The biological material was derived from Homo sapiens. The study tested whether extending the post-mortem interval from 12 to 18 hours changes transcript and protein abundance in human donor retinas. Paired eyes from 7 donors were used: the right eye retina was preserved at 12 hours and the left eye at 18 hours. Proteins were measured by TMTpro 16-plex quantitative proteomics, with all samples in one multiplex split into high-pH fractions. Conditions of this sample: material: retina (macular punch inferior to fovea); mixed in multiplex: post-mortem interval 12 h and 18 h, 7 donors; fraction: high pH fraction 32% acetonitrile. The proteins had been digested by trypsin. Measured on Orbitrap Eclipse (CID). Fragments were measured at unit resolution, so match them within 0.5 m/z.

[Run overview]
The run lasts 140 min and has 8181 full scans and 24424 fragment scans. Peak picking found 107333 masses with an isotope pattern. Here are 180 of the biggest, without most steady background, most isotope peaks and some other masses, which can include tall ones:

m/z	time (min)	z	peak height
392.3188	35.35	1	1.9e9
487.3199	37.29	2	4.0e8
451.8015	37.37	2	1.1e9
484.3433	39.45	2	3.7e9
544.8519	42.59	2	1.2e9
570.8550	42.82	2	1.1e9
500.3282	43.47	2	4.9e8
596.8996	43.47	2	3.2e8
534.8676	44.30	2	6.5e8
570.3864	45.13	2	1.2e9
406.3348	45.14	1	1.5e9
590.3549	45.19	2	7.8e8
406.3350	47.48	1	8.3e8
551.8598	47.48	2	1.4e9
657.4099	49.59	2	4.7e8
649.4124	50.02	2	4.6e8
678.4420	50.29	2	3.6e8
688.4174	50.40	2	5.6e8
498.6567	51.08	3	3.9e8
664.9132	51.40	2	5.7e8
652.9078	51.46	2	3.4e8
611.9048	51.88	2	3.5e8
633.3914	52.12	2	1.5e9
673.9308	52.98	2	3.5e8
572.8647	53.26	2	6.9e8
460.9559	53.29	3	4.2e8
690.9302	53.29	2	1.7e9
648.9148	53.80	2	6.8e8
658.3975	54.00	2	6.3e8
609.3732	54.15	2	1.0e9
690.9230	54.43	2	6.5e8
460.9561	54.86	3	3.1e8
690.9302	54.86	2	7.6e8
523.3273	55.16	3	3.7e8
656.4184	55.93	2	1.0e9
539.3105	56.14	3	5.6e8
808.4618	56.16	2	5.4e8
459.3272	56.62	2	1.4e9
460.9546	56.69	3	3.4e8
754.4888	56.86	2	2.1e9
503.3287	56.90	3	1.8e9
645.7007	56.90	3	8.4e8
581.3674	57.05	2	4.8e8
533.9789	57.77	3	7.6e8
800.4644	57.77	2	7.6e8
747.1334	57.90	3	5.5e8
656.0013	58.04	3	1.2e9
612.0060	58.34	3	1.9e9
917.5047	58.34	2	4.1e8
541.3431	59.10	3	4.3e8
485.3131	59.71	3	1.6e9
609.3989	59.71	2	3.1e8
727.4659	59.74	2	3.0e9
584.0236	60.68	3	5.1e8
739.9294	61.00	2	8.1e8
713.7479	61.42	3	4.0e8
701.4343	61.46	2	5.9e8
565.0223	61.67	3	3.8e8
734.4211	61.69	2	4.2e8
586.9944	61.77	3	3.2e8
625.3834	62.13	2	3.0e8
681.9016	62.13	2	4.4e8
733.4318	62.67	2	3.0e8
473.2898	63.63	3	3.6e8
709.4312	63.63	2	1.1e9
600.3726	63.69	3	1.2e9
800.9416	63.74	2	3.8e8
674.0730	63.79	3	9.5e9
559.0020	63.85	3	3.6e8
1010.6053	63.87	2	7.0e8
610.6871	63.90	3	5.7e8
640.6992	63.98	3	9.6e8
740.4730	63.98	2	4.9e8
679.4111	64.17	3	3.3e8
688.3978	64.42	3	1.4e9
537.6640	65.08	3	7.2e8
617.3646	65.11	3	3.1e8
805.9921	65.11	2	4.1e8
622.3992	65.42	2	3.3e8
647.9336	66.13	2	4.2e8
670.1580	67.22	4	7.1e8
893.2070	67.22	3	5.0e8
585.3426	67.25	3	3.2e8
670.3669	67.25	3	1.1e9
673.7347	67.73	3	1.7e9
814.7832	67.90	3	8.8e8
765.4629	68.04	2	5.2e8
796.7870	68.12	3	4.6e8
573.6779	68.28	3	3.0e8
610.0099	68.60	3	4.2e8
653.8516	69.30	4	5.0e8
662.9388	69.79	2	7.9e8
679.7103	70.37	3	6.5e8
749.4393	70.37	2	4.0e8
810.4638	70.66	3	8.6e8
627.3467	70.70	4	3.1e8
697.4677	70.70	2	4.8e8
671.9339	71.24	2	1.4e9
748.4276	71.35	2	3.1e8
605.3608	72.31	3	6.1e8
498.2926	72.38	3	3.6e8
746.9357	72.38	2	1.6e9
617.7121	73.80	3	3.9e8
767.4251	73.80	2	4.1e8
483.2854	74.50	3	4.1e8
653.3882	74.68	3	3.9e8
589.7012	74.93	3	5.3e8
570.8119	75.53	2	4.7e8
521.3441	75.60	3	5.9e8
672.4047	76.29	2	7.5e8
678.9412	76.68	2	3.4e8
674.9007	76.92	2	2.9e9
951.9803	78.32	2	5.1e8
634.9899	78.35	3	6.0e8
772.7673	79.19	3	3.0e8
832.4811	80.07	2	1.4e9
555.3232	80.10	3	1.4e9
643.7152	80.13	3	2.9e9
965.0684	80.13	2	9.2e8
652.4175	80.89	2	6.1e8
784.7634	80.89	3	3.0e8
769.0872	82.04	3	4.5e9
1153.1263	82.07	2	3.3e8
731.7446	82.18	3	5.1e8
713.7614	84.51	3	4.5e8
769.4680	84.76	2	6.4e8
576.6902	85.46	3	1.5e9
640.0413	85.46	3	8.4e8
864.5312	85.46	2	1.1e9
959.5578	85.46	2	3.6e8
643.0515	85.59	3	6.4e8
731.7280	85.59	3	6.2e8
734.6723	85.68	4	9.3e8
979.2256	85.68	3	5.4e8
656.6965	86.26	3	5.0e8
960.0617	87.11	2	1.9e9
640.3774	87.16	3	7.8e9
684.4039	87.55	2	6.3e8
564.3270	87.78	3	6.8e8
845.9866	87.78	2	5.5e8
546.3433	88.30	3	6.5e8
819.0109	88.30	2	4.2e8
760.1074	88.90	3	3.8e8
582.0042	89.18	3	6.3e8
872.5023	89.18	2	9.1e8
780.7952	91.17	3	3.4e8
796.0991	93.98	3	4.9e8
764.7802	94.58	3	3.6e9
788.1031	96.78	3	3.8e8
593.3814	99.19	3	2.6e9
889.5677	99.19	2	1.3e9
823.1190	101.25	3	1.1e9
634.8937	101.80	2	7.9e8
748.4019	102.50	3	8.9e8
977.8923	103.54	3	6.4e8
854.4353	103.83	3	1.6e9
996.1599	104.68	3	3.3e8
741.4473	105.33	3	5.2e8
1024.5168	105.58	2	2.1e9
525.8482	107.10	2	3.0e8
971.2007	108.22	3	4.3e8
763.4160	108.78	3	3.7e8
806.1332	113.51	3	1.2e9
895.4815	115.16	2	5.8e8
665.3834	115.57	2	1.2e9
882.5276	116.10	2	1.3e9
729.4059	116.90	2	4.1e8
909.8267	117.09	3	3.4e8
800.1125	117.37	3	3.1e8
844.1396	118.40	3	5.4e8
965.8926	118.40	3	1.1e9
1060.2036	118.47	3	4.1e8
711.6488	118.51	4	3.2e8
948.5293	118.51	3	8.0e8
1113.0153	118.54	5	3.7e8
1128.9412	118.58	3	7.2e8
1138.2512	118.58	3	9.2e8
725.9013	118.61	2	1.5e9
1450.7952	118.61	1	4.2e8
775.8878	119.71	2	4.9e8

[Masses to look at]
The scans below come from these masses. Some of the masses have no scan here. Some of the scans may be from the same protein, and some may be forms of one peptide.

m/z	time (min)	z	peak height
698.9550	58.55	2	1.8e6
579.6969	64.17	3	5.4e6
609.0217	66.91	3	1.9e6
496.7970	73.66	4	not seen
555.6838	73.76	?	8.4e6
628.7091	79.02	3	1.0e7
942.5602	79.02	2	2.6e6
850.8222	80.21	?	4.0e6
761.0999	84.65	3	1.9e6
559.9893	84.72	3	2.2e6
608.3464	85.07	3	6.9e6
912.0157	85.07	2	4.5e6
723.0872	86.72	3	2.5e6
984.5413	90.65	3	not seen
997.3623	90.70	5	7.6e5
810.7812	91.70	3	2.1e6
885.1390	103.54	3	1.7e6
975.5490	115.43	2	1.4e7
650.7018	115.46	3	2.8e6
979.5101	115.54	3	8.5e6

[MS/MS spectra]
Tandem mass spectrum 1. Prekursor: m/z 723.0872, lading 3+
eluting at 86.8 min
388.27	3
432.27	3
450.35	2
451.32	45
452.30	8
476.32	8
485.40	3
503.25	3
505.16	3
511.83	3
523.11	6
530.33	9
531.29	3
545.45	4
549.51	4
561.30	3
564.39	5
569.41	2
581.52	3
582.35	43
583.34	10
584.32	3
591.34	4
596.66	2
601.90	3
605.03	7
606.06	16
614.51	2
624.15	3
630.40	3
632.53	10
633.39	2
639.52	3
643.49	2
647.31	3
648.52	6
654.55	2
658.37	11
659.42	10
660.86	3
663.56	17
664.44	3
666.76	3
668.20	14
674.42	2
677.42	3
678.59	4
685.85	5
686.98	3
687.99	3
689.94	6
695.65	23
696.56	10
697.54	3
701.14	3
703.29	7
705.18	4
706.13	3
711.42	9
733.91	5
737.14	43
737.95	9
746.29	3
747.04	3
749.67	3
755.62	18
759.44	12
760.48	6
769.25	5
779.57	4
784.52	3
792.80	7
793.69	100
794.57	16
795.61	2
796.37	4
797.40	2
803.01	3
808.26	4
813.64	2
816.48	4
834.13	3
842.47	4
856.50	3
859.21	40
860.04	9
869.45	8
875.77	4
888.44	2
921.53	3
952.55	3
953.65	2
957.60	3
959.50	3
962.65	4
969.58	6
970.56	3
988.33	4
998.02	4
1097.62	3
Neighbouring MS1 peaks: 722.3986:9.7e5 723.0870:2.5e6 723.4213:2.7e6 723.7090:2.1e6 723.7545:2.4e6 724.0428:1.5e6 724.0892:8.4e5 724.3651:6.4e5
Labelled peaks: y1 = 451.32; y1+i = 452.30; b2 = 530.33; b2+i = 531.29; y2 = 582.35; y2+i = 583.34; b8²⁺ = 606.06; b9²⁺ = 663.56; b10²⁺ = 737.14; b11²⁺ = 793.69; y4 = 842.47; b5 = 856.50; b12²⁺ = 859.21; y5 = 957.60; b6 = 969.58; b6+i = 970.56; b7 = 1097.62
Rank 1: [TMTpro]-PQPQTLQLDFLMK[TMTpro] 99%

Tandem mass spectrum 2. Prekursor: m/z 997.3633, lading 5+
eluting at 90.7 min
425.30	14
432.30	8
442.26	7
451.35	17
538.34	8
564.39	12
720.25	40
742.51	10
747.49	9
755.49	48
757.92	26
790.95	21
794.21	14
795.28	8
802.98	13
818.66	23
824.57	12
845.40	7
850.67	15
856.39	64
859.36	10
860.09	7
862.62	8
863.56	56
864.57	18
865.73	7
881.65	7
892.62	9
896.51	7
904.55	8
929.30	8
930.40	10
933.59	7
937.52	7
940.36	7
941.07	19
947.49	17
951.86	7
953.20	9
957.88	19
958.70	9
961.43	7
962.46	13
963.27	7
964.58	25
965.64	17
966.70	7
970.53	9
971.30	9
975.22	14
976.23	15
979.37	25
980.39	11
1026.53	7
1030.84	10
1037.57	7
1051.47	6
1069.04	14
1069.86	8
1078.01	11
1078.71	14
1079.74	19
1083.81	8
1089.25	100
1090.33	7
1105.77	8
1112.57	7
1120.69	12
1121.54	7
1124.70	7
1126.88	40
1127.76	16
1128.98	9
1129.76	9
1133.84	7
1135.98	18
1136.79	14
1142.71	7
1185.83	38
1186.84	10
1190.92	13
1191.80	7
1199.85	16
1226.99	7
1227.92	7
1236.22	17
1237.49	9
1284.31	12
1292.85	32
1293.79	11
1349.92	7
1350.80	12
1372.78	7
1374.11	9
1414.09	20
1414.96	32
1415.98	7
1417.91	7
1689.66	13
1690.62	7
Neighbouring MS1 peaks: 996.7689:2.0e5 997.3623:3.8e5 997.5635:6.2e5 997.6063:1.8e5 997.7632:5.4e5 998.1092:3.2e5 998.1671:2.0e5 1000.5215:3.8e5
Labelled peaks: y5²⁺ = 432.30; y1 = 451.35; y2 = 564.39; y13²⁺ = 802.98; y5 = 863.56; y5+i = 864.57; b10²⁺ = 892.62; y6-NH3 = 947.49; y6 = 964.58; y6+i = 965.64; y18²⁺ = 1078.01; b13²⁺ = 1079.74; b4 = 1112.57; b15²⁺ = 1185.83; y20²⁺ = 1199.85; b16²⁺ = 1236.22; b17²⁺ = 1292.85; y10 = 1349.92; b24²⁺ = 1689.66
Rank 1: [TMTpro]-K[TMTpro]YVLASQEQQMNEIVTIDQPVQIIPASVQSATPTTIK[TMTpro] as its M+1 isotope 85%; else none of these 15%

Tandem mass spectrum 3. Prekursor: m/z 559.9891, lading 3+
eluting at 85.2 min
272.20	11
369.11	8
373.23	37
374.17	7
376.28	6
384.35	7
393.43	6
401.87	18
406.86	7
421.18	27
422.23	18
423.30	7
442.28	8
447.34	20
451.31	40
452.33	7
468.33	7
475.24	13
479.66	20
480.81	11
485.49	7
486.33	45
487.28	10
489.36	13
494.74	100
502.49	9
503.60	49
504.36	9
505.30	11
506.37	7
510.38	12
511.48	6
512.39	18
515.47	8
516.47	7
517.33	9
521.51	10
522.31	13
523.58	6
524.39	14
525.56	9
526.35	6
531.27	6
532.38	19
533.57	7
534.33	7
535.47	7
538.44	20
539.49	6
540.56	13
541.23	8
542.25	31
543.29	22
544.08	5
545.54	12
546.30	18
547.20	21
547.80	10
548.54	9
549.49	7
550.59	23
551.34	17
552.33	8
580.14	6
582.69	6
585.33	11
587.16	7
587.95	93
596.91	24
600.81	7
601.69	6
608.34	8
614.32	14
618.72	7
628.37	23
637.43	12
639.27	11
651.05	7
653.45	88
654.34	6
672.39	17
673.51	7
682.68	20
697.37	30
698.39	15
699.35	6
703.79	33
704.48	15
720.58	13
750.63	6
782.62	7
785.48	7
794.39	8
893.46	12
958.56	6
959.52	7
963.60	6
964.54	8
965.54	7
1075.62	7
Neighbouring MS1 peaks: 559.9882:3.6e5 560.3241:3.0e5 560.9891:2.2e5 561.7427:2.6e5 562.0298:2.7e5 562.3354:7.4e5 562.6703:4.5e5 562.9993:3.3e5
Labelled peaks: y2 = 272.20; y3 = 373.23; y3+i = 374.17; y7²⁺ = 393.43; y4-H2O = 468.33; y4 = 486.33; y4+i = 487.28; b6-H2O²⁺ = 494.74; b6²⁺ = 503.60; b7-H2O²⁺ = 538.44; b7²⁺ = 547.20; y5 = 585.33; b8-H2O²⁺ = 587.95; b8²⁺ = 596.91; b9²⁺ = 653.45; y6 = 672.39; y6+i = 673.51; b10²⁺ = 703.79; y7 = 785.48; b4 = 794.39; b5 = 893.46
Rank 1: [TMTpro]-LTDC[Carbamidomethyl]VLSVLTPR 90%

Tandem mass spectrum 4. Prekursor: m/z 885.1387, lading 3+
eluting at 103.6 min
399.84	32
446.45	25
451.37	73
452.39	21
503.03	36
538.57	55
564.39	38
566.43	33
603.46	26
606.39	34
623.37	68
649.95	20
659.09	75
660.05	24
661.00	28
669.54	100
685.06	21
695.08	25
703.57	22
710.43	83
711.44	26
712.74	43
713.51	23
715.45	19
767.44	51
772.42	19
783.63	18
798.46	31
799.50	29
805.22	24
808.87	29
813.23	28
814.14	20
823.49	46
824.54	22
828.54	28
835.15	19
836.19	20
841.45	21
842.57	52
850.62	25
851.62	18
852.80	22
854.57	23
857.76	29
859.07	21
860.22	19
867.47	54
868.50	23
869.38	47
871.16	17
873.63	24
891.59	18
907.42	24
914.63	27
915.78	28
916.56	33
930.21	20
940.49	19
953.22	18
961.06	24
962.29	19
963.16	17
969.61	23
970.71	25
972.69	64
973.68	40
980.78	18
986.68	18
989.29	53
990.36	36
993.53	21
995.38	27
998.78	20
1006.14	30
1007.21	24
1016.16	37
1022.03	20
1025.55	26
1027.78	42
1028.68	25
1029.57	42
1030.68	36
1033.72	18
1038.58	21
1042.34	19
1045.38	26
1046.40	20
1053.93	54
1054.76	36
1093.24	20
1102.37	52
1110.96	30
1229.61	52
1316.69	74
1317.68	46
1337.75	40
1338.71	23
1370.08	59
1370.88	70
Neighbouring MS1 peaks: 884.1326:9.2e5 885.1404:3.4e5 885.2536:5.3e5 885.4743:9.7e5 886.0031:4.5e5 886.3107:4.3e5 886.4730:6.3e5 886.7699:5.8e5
Labelled peaks: y1 = 451.37; y1+i = 452.39; y2 = 566.43; y3 = 623.37; b9²⁺ = 659.09; y10²⁺ = 669.54; y4 = 710.43; y4+i = 711.44; y11²⁺ = 712.74; b4 = 767.44; y13²⁺ = 813.23; y5 = 823.49; y5+i = 824.54; b13²⁺ = 842.57; b5 = 914.63; y6 = 970.71; b15²⁺ = 972.69; b16²⁺ = 1016.16; b6 = 1029.57; b18²⁺ = 1102.37; b8 = 1229.61; b9 = 1316.69; b9+i = 1317.68; y10 = 1337.75; y10+i = 1338.71
Rank 1: [TMTpro]-YDAIFDSLSPVNGFLSGDK[TMTpro] 99%

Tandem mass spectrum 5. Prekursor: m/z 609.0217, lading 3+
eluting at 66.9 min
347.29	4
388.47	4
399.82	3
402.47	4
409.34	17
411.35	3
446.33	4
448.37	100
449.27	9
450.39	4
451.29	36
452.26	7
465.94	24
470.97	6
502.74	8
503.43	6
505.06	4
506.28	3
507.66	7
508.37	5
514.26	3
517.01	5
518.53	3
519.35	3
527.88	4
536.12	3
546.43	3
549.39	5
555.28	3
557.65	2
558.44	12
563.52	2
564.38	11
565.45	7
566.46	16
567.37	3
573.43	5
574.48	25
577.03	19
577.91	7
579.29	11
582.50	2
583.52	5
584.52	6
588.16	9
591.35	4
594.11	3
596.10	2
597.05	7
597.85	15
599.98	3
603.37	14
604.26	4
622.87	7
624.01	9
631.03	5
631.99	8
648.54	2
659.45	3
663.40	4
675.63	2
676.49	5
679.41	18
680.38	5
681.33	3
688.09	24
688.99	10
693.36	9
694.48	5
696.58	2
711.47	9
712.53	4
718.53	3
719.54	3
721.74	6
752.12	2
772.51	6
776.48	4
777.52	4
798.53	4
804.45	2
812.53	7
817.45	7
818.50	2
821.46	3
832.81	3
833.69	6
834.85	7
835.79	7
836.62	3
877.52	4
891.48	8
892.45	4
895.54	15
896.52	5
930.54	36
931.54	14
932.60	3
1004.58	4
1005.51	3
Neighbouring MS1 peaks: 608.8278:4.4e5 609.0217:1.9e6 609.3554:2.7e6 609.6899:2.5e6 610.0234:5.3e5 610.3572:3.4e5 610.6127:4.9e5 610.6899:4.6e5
Labelled peaks: y1 = 451.29; y1+i = 452.26; b6²⁺ = 502.74; y2 = 579.29; b8²⁺ = 624.01; b3 = 663.40; b9²⁺ = 688.09; y3 = 693.36; y3+i = 694.48; b4 = 776.48; y4 = 821.46; b5 = 891.48; b5+i = 892.45; b6 = 1004.58; b6+i = 1005.51
Rank 1: [TMTpro]-NMLLDLQNQK[TMTpro] 90%

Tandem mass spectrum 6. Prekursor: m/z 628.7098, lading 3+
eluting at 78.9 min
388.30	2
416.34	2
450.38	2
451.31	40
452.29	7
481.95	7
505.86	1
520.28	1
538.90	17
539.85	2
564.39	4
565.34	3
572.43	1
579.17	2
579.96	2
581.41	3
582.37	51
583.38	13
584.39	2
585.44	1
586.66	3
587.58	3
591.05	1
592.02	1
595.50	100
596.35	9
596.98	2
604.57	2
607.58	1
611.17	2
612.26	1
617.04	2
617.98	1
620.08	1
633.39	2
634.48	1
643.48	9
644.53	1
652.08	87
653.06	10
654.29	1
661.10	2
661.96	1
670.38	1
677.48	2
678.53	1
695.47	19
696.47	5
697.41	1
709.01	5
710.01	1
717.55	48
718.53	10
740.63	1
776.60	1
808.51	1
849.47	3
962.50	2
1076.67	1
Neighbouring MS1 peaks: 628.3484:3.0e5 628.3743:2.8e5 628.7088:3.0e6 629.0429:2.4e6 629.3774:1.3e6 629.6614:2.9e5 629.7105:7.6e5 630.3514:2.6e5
Labelled peaks: y1 = 451.31; y1+i = 452.29; b6²⁺ = 481.95; b7²⁺ = 538.90; y2-H2O = 564.39; y2 = 582.37; y2+i = 583.38; b8²⁺ = 595.50; b3 = 633.39; b3+i = 634.48; b9²⁺ = 652.08; y3-H2O = 677.48; y3-H2O+i = 678.53; y3 = 695.47; y3+i = 696.47; b10²⁺ = 717.55; b5 = 849.47
Rank 1: [TMTpro]-SQISELNLLMK[TMTpro] 99%

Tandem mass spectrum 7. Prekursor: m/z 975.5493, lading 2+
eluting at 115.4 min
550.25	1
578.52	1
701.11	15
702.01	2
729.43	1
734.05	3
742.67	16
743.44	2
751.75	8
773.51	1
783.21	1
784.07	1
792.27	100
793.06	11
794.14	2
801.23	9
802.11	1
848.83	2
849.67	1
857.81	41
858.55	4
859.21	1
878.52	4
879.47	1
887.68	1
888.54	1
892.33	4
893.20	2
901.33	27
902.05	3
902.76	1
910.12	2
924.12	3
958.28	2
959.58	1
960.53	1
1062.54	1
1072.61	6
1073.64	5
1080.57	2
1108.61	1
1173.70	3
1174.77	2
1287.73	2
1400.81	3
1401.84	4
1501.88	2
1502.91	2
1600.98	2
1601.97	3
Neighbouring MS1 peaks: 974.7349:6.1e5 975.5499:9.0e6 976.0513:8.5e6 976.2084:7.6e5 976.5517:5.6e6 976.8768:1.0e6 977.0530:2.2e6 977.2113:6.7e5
Labelled peaks: y8 = 878.52; y8+i = 879.47; b7 = 1072.61; b7+i = 1073.64; b8 = 1173.70; b8+i = 1174.77; b9 = 1287.73; b10 = 1400.81; b11 = 1501.88; b12 = 1600.98
Rank 1: [TMTpro]-LQNLDALTNLTVLSM 90%

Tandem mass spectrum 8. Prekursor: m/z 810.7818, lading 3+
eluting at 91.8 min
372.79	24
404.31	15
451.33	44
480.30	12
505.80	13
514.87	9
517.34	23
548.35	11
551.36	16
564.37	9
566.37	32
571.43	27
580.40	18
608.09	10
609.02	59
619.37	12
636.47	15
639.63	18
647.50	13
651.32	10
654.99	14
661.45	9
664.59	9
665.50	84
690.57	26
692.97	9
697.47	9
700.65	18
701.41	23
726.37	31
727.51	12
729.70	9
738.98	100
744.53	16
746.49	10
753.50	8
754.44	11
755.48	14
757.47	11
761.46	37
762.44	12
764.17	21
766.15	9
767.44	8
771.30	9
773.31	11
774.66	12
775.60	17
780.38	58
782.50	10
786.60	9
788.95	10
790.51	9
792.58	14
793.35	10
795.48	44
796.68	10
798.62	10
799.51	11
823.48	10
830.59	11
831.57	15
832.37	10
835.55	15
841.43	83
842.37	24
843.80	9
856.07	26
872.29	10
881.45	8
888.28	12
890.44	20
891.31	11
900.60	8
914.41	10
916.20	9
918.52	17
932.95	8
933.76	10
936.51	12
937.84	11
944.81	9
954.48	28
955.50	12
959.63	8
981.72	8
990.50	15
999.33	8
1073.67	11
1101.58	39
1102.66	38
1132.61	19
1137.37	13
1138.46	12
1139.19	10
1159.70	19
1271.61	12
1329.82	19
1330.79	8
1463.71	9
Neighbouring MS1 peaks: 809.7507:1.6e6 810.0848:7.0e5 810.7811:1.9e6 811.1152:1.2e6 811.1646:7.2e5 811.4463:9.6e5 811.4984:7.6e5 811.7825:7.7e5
Labelled peaks: b1 = 404.31; y1 = 451.33; b2 = 517.34; y2-H2O = 548.35; y2 = 566.37; b8²⁺ = 580.40; b9²⁺ = 609.02; y8²⁺ = 636.47; b10²⁺ = 665.50; y9²⁺ = 692.97; y3 = 726.37; y3+i = 727.51; b11²⁺ = 738.98; b4 = 761.46; b4+i = 762.44; b12²⁺ = 795.48; y12²⁺ = 835.55; y4 = 841.43; y4+i = 842.37; b14²⁺ = 932.95; y5-H2O = 936.51; y5 = 954.48; y5+i = 955.50; b6 = 959.63; b15²⁺ = 990.50; y6 = 1101.58; b8 = 1159.70; y8 = 1271.61; b10 = 1329.82; b10+i = 1330.79
Rank 1: [TMTpro]-VLPM[Oxidation]PTSIGIFLDC[Carbamidomethyl]DK[TMTpro] 99%

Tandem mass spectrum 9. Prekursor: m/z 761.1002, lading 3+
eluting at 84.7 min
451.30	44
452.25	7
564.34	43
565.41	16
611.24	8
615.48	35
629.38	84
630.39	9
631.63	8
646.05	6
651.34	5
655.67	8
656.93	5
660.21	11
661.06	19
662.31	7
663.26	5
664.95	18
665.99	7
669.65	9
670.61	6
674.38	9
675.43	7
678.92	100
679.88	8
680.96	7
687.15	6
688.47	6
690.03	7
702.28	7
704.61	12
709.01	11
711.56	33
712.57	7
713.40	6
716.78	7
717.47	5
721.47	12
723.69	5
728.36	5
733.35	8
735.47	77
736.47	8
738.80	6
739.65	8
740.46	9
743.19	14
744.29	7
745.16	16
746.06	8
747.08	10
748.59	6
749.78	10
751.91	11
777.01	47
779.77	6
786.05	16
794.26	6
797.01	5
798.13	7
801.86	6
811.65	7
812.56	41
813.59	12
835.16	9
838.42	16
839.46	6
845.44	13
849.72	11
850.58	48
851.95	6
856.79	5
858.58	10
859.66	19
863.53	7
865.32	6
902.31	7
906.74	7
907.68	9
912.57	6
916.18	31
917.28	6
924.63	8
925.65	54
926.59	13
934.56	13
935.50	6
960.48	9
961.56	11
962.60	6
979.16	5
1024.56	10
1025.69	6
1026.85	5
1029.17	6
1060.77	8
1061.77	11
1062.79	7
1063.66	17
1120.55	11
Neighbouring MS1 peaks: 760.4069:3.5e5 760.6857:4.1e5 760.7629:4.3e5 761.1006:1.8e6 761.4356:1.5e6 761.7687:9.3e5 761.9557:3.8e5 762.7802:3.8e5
Labelled peaks: y1 = 451.30; y1+i = 452.25; y2 = 564.34; y2+i = 565.41; b9²⁺ = 629.38; y9²⁺ = 674.38; b10²⁺ = 678.92; y3 = 711.56; y3+i = 712.57; b11²⁺ = 735.47; b12-H2O²⁺ = 777.01; b12²⁺ = 786.05; y4 = 812.56; y4+i = 813.59; b13-H2O²⁺ = 850.58; b13²⁺ or y12-H2O²⁺ = 859.66; b14²⁺ = 916.18; y5 = 925.65; y5+i = 926.59; b6 = 934.56; b6+i = 935.50; y14²⁺ = 960.48; b7 = 1063.66; b8 = 1120.55
Rank 1: [TMTpro]-GLASWDEGHVLTFLK[TMTpro] 99%

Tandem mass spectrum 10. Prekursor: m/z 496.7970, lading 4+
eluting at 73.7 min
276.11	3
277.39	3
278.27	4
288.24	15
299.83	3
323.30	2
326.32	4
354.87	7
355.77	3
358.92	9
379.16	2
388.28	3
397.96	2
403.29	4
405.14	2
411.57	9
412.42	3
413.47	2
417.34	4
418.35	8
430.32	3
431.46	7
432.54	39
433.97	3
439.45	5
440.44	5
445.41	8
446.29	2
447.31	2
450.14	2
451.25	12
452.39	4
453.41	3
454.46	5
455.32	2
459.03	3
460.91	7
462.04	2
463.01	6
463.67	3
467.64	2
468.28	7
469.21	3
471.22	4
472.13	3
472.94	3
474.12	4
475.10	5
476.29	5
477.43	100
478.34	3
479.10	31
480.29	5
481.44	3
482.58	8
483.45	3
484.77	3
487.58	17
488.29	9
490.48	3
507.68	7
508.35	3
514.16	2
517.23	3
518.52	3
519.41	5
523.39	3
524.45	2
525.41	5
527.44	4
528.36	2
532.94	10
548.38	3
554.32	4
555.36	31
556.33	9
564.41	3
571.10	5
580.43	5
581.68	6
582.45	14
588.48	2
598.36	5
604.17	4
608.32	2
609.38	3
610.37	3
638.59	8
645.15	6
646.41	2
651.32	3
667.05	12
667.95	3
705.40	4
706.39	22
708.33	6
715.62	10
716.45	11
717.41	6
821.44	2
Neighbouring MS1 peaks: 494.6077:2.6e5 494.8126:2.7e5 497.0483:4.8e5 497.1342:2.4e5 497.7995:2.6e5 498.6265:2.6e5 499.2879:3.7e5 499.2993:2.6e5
Labelled peaks: y7²⁺ or b5²⁺ = 411.57; y3 = 417.34; b1 = 418.35; y13³⁺ = 477.43; b7²⁺ = 532.94; y4 = 554.32; b2 = 555.36; b2+i = 556.33; y5 = 651.32; y12²⁺ = 667.05; y6 = 708.33; y13²⁺ = 715.62; y7 = 821.44
Rank 1: [TMTpro]-LHPGLLEVLGPHLER 99%

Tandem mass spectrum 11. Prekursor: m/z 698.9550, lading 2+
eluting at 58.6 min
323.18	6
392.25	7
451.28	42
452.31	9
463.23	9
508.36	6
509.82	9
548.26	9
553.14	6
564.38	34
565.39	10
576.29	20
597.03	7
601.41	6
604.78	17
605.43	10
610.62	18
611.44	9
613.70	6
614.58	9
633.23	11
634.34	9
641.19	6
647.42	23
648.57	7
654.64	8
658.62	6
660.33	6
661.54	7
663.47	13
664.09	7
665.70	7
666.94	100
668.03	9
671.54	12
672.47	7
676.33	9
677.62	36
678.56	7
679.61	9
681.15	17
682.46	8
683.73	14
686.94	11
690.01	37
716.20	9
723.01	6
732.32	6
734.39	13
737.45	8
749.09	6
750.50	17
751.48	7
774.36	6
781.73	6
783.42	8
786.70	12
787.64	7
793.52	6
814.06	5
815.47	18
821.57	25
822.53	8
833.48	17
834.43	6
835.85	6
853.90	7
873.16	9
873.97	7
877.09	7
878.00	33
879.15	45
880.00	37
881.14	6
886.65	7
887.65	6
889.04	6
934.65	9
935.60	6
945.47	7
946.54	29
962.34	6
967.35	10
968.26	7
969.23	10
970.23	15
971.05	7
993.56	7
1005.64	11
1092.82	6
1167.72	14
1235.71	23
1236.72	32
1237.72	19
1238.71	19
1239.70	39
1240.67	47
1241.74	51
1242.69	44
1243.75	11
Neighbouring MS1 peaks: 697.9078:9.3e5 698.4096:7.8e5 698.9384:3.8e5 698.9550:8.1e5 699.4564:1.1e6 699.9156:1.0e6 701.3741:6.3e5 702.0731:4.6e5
Labelled peaks: b1 = 392.25; y1 = 451.28; y1+i = 452.31; b2 = 463.23; a3 = 548.26; y2 = 564.38; y2+i = 565.39; b3 = 576.29; b4 = 647.42; b4+i = 648.57; y3 = 663.47; p-H2O²⁺ = 690.01; b5 = 734.39; y4 = 750.50; y4+i = 751.48; b6-H2O = 815.47; y5 = 821.57; y5+i = 822.53; b6 = 833.48; b6+i = 834.43; y6 = 934.65; y6+i = 935.60; b7 = 946.54; y7 = 1005.64
Rank 1: [TMTpro]-SALASVIK[TMTpro] 99%

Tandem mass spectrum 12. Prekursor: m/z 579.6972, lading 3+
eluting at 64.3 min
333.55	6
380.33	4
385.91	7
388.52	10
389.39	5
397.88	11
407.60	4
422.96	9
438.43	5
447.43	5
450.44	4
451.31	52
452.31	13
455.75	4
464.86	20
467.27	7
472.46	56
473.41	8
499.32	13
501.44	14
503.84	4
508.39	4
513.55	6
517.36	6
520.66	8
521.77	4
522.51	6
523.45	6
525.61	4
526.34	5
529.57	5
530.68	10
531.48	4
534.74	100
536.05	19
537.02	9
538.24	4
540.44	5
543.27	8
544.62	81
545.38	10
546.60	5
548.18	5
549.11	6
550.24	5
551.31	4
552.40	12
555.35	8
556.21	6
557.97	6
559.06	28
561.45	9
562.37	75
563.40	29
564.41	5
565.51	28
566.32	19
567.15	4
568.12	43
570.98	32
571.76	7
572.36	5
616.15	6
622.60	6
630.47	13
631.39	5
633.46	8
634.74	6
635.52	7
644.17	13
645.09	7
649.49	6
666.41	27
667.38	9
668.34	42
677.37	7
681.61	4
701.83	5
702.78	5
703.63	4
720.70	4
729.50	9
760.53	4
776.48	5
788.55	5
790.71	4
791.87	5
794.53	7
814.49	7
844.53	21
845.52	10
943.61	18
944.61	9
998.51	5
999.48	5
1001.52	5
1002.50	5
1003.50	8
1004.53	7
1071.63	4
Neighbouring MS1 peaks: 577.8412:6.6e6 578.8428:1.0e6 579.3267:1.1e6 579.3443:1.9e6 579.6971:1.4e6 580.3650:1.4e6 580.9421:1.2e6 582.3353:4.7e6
Labelled peaks: y4²⁺ = 397.88; b5²⁺ = 422.96; y1 = 451.31; y1+i = 452.31; b6²⁺ = 472.46; b2-H2O = 499.32; b2 = 517.36; y2-H2O = 561.45; y2-NH3 = 562.37; y2-NH3+i = 563.40; b8-H2O²⁺ = 570.98; b3 = 630.47; b3+i = 631.39; b9²⁺ = 644.17; y3 = 666.41; b4 = 729.50; y4-H2O = 776.48; y4 = 794.53; b5 = 844.53; b5+i = 845.52; b6 = 943.61; b6+i = 944.61; b7 = 1071.63
Rank 1: [TMTpro]-VLIVDVQSQK[TMTpro] 99%

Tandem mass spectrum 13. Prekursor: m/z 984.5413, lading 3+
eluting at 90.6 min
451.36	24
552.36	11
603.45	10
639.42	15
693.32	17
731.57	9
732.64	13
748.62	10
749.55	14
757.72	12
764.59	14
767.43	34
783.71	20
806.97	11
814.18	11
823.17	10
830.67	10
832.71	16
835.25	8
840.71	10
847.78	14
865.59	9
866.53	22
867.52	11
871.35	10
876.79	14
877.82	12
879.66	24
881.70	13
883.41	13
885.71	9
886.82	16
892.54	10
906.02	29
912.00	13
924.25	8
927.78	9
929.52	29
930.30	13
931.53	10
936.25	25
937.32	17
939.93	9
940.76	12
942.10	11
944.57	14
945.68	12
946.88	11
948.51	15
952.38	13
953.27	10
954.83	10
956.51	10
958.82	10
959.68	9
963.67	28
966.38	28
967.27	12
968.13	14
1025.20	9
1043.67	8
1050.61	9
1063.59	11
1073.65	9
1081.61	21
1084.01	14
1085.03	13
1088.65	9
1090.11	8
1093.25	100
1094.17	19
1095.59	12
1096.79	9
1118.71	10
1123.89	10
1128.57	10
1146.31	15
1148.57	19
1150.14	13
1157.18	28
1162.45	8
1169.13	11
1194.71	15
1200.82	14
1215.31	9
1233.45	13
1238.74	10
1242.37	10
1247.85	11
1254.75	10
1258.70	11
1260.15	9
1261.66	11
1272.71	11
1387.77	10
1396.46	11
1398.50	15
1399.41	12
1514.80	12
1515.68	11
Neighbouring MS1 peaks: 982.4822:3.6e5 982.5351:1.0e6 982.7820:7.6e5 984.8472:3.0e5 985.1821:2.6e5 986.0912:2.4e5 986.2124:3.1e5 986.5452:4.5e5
Labelled peaks: y1 = 451.36; y2 = 552.36; y3 = 639.42; y4 = 767.43; y12²⁺ = 840.71; y5 = 866.53; y5+i = 867.52; b14²⁺ = 879.66; b15²⁺ = 936.25; y14²⁺ = 939.93; b17²⁺ = 1043.67; y7-H2O = 1063.59; b8 = 1073.65; y7 = 1081.61; b18²⁺ = 1093.25; b19²⁺ or y18-H2O²⁺ = 1157.18; y8 = 1194.71; b20²⁺ = 1200.82; b10 = 1272.71; b12 = 1514.80; b12+i = 1515.68
Rank 1: [TMTpro]-TASGPQLNAQLEGWLSQVQSTK[TMTpro] 99%

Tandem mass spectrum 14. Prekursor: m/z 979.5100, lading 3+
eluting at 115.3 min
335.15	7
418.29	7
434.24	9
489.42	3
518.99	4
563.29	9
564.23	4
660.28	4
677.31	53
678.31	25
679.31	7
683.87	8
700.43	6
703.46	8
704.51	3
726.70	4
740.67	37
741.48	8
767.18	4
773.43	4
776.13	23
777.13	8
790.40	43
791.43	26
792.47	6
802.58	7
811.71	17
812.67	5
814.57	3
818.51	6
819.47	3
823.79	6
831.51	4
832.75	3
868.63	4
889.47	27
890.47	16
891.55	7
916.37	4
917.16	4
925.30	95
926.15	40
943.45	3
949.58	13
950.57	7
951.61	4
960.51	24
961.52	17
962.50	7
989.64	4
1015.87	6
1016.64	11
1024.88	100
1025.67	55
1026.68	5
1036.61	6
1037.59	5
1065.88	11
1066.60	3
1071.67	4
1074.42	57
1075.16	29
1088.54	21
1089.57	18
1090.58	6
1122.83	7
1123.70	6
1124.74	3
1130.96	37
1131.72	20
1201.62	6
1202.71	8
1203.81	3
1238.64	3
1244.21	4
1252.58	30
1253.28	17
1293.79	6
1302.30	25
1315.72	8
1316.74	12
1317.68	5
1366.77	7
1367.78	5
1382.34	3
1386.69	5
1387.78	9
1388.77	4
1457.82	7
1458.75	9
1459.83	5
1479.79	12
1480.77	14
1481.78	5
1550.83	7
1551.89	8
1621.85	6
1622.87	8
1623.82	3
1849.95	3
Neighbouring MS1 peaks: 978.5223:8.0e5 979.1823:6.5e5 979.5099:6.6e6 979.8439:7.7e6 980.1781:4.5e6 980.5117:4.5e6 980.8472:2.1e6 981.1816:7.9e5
Labelled peaks: y2 = 335.15; b1 = 418.29; y3 = 434.24; b2 = 489.42; y4 = 563.29; y4+i = 564.23; y5-NH3 = 660.28; y5 = 677.31; y5+i = 678.31; b10²⁺ = 683.87; b4 = 703.46; b4+i = 704.51; b11²⁺ = 740.67; y6-NH3 = 773.43; b12²⁺ = 776.13; y6 = 790.40; y6+i = 791.43; b13²⁺ = 811.71; b5 = 818.51; b5+i = 819.47; b14²⁺ = 868.63; y7 = 889.47; y7+i = 890.47; b15²⁺ = 925.30; y8-NH3 = 943.45; b6 = 949.58; b6+i = 950.57; y8 = 960.51; y8+i = 961.52; b17²⁺ = 1024.88; b7 = 1036.61; b18²⁺ = 1074.42; y9 = 1088.54; y9+i = 1089.57; b19²⁺ = 1130.96; y10 = 1201.62; b9 = 1238.64; b21²⁺ = 1252.58; y11 = 1315.72; b10 = 1366.77; b10+i = 1367.78; y12 = 1386.69; y13 = 1457.82; b11 = 1479.79; b12 = 1550.83; b12+i = 1551.89; b13 = 1621.85
Rank 1: [TMTpro]-IATLDMSSDQIAANLQAVINEVC[Carbamidomethyl]R 99%

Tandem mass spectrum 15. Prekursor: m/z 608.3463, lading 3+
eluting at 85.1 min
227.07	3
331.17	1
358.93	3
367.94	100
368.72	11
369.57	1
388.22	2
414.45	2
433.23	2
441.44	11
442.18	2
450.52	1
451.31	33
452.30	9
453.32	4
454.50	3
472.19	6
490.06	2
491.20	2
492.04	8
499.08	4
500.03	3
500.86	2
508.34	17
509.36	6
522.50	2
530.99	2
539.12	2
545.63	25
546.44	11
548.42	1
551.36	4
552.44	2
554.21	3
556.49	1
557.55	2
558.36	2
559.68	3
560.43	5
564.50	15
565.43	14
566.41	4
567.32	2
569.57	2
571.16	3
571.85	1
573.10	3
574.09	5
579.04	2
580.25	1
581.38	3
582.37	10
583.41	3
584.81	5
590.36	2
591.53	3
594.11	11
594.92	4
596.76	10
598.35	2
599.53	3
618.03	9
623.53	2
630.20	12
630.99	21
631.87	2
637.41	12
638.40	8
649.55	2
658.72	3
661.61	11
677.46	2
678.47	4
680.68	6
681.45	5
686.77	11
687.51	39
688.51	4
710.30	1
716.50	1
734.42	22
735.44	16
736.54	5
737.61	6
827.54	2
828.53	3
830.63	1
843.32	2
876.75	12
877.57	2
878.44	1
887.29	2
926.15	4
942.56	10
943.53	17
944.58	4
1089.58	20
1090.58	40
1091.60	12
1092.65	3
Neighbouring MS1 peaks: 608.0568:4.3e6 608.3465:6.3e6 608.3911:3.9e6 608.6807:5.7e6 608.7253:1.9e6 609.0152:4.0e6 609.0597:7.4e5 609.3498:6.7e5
Labelled peaks: y4²⁺ = 367.94; y5²⁺ = 441.44; y1 = 451.31; y1+i = 452.30; y2 = 508.34; y2+i = 509.36; b6²⁺ = 545.63; b7²⁺ = 594.11; y3 = 637.41; b9²⁺ = 686.77; y4 = 734.42; b4 = 827.54; b5 = 942.56; b6 = 1089.58
Rank 1: [TMTpro]-VYLFDFPEGK[TMTpro] 99%

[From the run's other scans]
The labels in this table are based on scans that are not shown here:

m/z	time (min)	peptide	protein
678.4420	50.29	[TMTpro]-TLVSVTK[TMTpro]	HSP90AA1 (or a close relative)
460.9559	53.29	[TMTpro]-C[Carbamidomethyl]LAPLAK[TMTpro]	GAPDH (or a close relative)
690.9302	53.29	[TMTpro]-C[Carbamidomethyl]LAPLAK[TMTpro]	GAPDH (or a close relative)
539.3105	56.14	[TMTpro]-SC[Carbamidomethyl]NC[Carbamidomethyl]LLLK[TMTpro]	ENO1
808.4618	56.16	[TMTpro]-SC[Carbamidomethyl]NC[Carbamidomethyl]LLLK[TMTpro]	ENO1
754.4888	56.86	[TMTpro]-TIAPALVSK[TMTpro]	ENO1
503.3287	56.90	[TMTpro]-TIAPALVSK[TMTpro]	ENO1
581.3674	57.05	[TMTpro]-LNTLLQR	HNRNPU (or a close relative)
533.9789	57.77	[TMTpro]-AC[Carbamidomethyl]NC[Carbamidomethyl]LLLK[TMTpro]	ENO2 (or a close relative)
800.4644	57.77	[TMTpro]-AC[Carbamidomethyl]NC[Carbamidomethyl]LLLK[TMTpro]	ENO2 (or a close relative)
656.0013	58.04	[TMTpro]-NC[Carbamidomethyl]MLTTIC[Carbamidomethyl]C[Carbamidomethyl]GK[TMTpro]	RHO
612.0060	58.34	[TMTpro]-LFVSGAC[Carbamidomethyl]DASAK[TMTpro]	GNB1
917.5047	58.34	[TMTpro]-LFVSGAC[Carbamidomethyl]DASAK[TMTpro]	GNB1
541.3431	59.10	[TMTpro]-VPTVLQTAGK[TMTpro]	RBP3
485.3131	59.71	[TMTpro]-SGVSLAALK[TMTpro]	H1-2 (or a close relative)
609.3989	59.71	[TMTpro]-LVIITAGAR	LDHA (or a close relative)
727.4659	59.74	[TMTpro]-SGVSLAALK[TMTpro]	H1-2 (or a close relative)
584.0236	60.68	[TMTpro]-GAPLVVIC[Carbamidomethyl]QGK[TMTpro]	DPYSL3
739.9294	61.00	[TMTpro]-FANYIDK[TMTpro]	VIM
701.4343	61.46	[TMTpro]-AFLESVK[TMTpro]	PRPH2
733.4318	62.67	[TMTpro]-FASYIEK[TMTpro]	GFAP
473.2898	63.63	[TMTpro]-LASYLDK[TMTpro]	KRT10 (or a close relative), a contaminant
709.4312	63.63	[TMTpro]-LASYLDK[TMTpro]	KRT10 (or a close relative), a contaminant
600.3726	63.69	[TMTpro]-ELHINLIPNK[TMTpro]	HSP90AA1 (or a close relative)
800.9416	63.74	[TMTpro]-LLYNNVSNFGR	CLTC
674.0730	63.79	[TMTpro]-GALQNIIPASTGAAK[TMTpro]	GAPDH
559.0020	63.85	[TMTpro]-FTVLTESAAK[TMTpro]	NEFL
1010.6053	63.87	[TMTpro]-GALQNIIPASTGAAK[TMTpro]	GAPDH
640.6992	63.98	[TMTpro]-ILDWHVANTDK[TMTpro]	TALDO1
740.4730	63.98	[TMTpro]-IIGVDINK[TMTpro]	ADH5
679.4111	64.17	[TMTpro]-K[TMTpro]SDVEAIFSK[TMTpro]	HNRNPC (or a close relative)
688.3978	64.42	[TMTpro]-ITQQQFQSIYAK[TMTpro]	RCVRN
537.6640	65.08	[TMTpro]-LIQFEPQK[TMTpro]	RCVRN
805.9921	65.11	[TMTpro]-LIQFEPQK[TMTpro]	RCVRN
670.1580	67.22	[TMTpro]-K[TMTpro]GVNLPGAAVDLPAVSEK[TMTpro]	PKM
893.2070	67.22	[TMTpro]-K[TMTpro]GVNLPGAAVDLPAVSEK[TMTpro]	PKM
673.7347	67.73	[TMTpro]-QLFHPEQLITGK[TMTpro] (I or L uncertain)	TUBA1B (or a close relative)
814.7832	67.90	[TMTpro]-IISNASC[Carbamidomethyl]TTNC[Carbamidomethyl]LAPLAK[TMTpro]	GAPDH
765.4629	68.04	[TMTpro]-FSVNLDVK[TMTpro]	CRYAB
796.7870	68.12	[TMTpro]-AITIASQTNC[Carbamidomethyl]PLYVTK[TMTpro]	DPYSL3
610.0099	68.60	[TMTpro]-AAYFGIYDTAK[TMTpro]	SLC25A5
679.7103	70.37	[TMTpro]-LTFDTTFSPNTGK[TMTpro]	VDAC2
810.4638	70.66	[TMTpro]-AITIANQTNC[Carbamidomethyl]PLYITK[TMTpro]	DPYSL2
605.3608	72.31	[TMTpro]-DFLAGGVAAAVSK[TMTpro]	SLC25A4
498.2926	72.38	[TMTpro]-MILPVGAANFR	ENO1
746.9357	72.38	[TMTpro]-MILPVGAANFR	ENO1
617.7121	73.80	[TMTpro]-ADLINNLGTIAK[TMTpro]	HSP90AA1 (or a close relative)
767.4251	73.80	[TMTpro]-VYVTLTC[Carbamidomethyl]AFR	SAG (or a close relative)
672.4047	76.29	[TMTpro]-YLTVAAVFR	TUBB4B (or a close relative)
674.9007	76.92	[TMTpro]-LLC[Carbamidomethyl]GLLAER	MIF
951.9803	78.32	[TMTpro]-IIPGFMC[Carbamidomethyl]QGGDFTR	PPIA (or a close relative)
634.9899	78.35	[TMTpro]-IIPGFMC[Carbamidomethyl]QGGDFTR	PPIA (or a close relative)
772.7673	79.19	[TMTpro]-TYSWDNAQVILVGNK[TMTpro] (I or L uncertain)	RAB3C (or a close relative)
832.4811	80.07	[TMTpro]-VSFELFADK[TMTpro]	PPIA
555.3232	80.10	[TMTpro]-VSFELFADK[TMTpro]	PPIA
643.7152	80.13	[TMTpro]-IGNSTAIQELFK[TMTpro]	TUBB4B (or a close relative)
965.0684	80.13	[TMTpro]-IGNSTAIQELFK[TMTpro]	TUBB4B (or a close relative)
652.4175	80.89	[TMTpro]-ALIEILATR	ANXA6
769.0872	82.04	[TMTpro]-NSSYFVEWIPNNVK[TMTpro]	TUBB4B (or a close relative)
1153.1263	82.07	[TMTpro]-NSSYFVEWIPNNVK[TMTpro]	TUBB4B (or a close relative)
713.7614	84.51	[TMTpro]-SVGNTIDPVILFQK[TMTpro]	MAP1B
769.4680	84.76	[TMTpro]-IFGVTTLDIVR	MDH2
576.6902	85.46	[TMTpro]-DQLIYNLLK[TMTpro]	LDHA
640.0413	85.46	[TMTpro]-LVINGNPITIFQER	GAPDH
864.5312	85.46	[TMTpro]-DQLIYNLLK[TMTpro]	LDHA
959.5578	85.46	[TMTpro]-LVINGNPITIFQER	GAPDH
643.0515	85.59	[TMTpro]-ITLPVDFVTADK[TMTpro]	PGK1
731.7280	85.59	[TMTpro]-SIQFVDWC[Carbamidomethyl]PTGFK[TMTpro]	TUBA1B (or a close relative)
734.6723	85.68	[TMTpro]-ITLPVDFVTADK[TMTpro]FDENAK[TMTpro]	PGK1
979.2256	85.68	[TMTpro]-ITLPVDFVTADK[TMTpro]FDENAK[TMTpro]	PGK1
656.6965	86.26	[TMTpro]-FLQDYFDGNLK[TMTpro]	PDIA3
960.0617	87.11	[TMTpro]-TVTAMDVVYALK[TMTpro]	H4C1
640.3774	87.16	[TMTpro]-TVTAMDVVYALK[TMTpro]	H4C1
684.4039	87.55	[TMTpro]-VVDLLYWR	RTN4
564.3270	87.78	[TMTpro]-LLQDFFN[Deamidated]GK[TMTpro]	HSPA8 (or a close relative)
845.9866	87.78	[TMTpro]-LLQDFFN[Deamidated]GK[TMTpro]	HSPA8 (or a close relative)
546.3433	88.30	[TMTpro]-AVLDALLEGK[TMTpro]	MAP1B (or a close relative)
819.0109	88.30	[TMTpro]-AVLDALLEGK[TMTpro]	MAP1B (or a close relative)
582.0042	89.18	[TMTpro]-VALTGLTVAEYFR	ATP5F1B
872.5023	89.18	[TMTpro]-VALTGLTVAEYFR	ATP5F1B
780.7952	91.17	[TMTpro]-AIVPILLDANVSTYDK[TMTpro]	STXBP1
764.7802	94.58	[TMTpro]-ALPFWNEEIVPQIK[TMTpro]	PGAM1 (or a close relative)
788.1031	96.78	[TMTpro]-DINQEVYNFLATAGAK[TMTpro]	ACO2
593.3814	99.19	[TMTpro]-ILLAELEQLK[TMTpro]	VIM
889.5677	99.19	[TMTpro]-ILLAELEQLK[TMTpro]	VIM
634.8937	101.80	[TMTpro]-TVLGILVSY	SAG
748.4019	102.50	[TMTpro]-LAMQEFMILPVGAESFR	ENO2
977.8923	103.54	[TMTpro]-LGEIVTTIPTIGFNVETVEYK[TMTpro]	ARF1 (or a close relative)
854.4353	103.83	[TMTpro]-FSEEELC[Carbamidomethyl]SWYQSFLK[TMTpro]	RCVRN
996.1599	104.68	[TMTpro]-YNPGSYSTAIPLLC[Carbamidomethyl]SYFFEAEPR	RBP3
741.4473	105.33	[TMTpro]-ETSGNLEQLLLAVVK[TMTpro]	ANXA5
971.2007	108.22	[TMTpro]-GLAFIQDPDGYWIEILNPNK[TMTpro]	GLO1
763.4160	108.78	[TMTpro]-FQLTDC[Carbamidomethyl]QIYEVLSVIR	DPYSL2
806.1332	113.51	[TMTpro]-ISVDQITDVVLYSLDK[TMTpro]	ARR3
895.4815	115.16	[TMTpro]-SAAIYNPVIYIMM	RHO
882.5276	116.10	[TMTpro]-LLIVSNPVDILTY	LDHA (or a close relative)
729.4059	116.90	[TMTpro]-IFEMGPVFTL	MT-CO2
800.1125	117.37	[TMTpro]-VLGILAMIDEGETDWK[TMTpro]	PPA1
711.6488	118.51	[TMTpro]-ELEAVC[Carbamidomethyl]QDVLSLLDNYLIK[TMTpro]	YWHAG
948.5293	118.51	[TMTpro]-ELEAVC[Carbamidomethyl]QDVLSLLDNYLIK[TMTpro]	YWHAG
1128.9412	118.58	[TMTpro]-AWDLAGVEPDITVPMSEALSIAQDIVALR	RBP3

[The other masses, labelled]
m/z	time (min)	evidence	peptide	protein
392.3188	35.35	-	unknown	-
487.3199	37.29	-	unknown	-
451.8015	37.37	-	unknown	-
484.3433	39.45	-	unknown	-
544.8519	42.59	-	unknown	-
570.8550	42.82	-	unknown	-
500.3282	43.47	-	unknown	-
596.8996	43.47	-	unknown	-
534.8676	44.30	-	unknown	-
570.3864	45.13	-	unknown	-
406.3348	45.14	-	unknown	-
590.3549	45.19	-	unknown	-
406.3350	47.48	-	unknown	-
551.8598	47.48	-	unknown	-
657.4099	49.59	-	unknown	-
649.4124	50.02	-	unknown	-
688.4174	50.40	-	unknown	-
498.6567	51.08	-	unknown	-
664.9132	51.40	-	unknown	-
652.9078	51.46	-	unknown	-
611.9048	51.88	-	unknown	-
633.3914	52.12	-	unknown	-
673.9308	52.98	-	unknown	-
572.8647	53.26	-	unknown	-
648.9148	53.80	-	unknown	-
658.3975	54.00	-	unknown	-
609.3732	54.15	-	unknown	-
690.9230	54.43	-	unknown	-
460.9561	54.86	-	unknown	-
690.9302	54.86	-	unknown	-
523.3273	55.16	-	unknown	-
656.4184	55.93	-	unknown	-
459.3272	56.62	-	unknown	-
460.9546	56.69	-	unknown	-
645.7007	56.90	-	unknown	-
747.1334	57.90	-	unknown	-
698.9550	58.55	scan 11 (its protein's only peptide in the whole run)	[TMTpro]-SALASVIK[TMTpro]	IFT81 (rests on one peptide)
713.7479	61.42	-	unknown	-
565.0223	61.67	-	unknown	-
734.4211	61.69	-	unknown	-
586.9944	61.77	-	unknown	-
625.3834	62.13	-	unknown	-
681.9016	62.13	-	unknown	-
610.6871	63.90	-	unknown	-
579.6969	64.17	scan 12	[TMTpro]-VLIVDVQSQK[TMTpro]	FSTL5
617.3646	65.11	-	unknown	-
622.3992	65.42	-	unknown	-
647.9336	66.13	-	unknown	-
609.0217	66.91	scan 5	[TMTpro]-NMLLDLQNQK[TMTpro]	FSTL5
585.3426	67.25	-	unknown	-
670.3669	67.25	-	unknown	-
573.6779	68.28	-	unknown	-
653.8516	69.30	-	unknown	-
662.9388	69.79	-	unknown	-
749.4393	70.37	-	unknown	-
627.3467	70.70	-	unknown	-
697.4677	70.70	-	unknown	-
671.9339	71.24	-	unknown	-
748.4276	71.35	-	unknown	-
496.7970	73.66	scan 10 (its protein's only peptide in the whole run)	[TMTpro]-LHPGLLEVLGPHLER	TOR3A (rests on one peptide)
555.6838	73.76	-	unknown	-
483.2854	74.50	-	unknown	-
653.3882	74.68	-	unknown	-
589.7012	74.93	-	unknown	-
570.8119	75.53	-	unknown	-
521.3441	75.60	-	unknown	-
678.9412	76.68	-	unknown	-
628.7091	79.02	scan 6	[TMTpro]-SQISELNLLMK[TMTpro]	TRIM36
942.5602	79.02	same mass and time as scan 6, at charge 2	[TMTpro]-SQISELNLLMK[TMTpro]	TRIM36
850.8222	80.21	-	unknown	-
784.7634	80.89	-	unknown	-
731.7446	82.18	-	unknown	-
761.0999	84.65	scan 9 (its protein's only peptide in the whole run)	[TMTpro]-GLASWDEGHVLTFLK[TMTpro]	QSOX2 (rests on one peptide)
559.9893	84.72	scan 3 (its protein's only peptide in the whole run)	[TMTpro]-LTDC[Carbamidomethyl]VLSVLTPR	ANKRD33B (rests on one peptide)
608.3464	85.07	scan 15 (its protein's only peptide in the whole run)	[TMTpro]-VYLFDFPEGK[TMTpro]	SEMA7A (rests on one peptide)
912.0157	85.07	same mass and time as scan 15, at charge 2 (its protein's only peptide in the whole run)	[TMTpro]-VYLFDFPEGK[TMTpro]	SEMA7A (rests on one peptide)
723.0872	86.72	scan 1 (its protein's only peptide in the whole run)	[TMTpro]-PQPQTLQLDFLMK[TMTpro]	DCTN6 (rests on one peptide)
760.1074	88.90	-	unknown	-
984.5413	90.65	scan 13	[TMTpro]-TASGPQLNAQLEGWLSQVQSTK[TMTpro]	MEMO1
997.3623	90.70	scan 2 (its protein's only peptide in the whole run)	[TMTpro]-K[TMTpro]YVLASQEQQMNEIVTIDQPVQIIPASVQSATPTTIK[TMTpro] as its M+1 isotope	GABPA (rests on one peptide)
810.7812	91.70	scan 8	[TMTpro]-VLPM[Oxidation]PTSIGIFLDC[Carbamidomethyl]DK[TMTpro]	TRIM36
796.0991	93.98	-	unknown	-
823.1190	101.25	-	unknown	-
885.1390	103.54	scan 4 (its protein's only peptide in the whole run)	[TMTpro]-YDAIFDSLSPVNGFLSGDK[TMTpro]	EPS15 (rests on one peptide)
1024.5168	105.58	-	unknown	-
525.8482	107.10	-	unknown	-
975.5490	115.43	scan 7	[TMTpro]-LQNLDALTNLTVLSM	PPP1R7
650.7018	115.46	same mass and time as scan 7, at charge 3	[TMTpro]-LQNLDALTNLTVLSM	PPP1R7
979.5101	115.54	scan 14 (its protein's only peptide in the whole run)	[TMTpro]-IATLDMSSDQIAANLQAVINEVC[Carbamidomethyl]R	MRPL1 (rests on one peptide)
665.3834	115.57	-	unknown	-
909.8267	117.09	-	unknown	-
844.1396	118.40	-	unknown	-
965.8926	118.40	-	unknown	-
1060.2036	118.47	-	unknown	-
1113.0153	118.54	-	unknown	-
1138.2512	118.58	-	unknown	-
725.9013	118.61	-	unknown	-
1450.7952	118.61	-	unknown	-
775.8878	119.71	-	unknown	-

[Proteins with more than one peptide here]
- Scans 5 and 12: 2 peptides of Follistatin-related protein 5 (FSTL5, Q8N475). These scans cover residues 150-159 and 524-533 of its 847 residues.
- Scans 6 and 8: 2 peptides of E3 ubiquitin-protein ligase TRIM36 (TRIM36, Q9NQ86). These scans cover residues 276-286 and 659-674 of its 728 residues.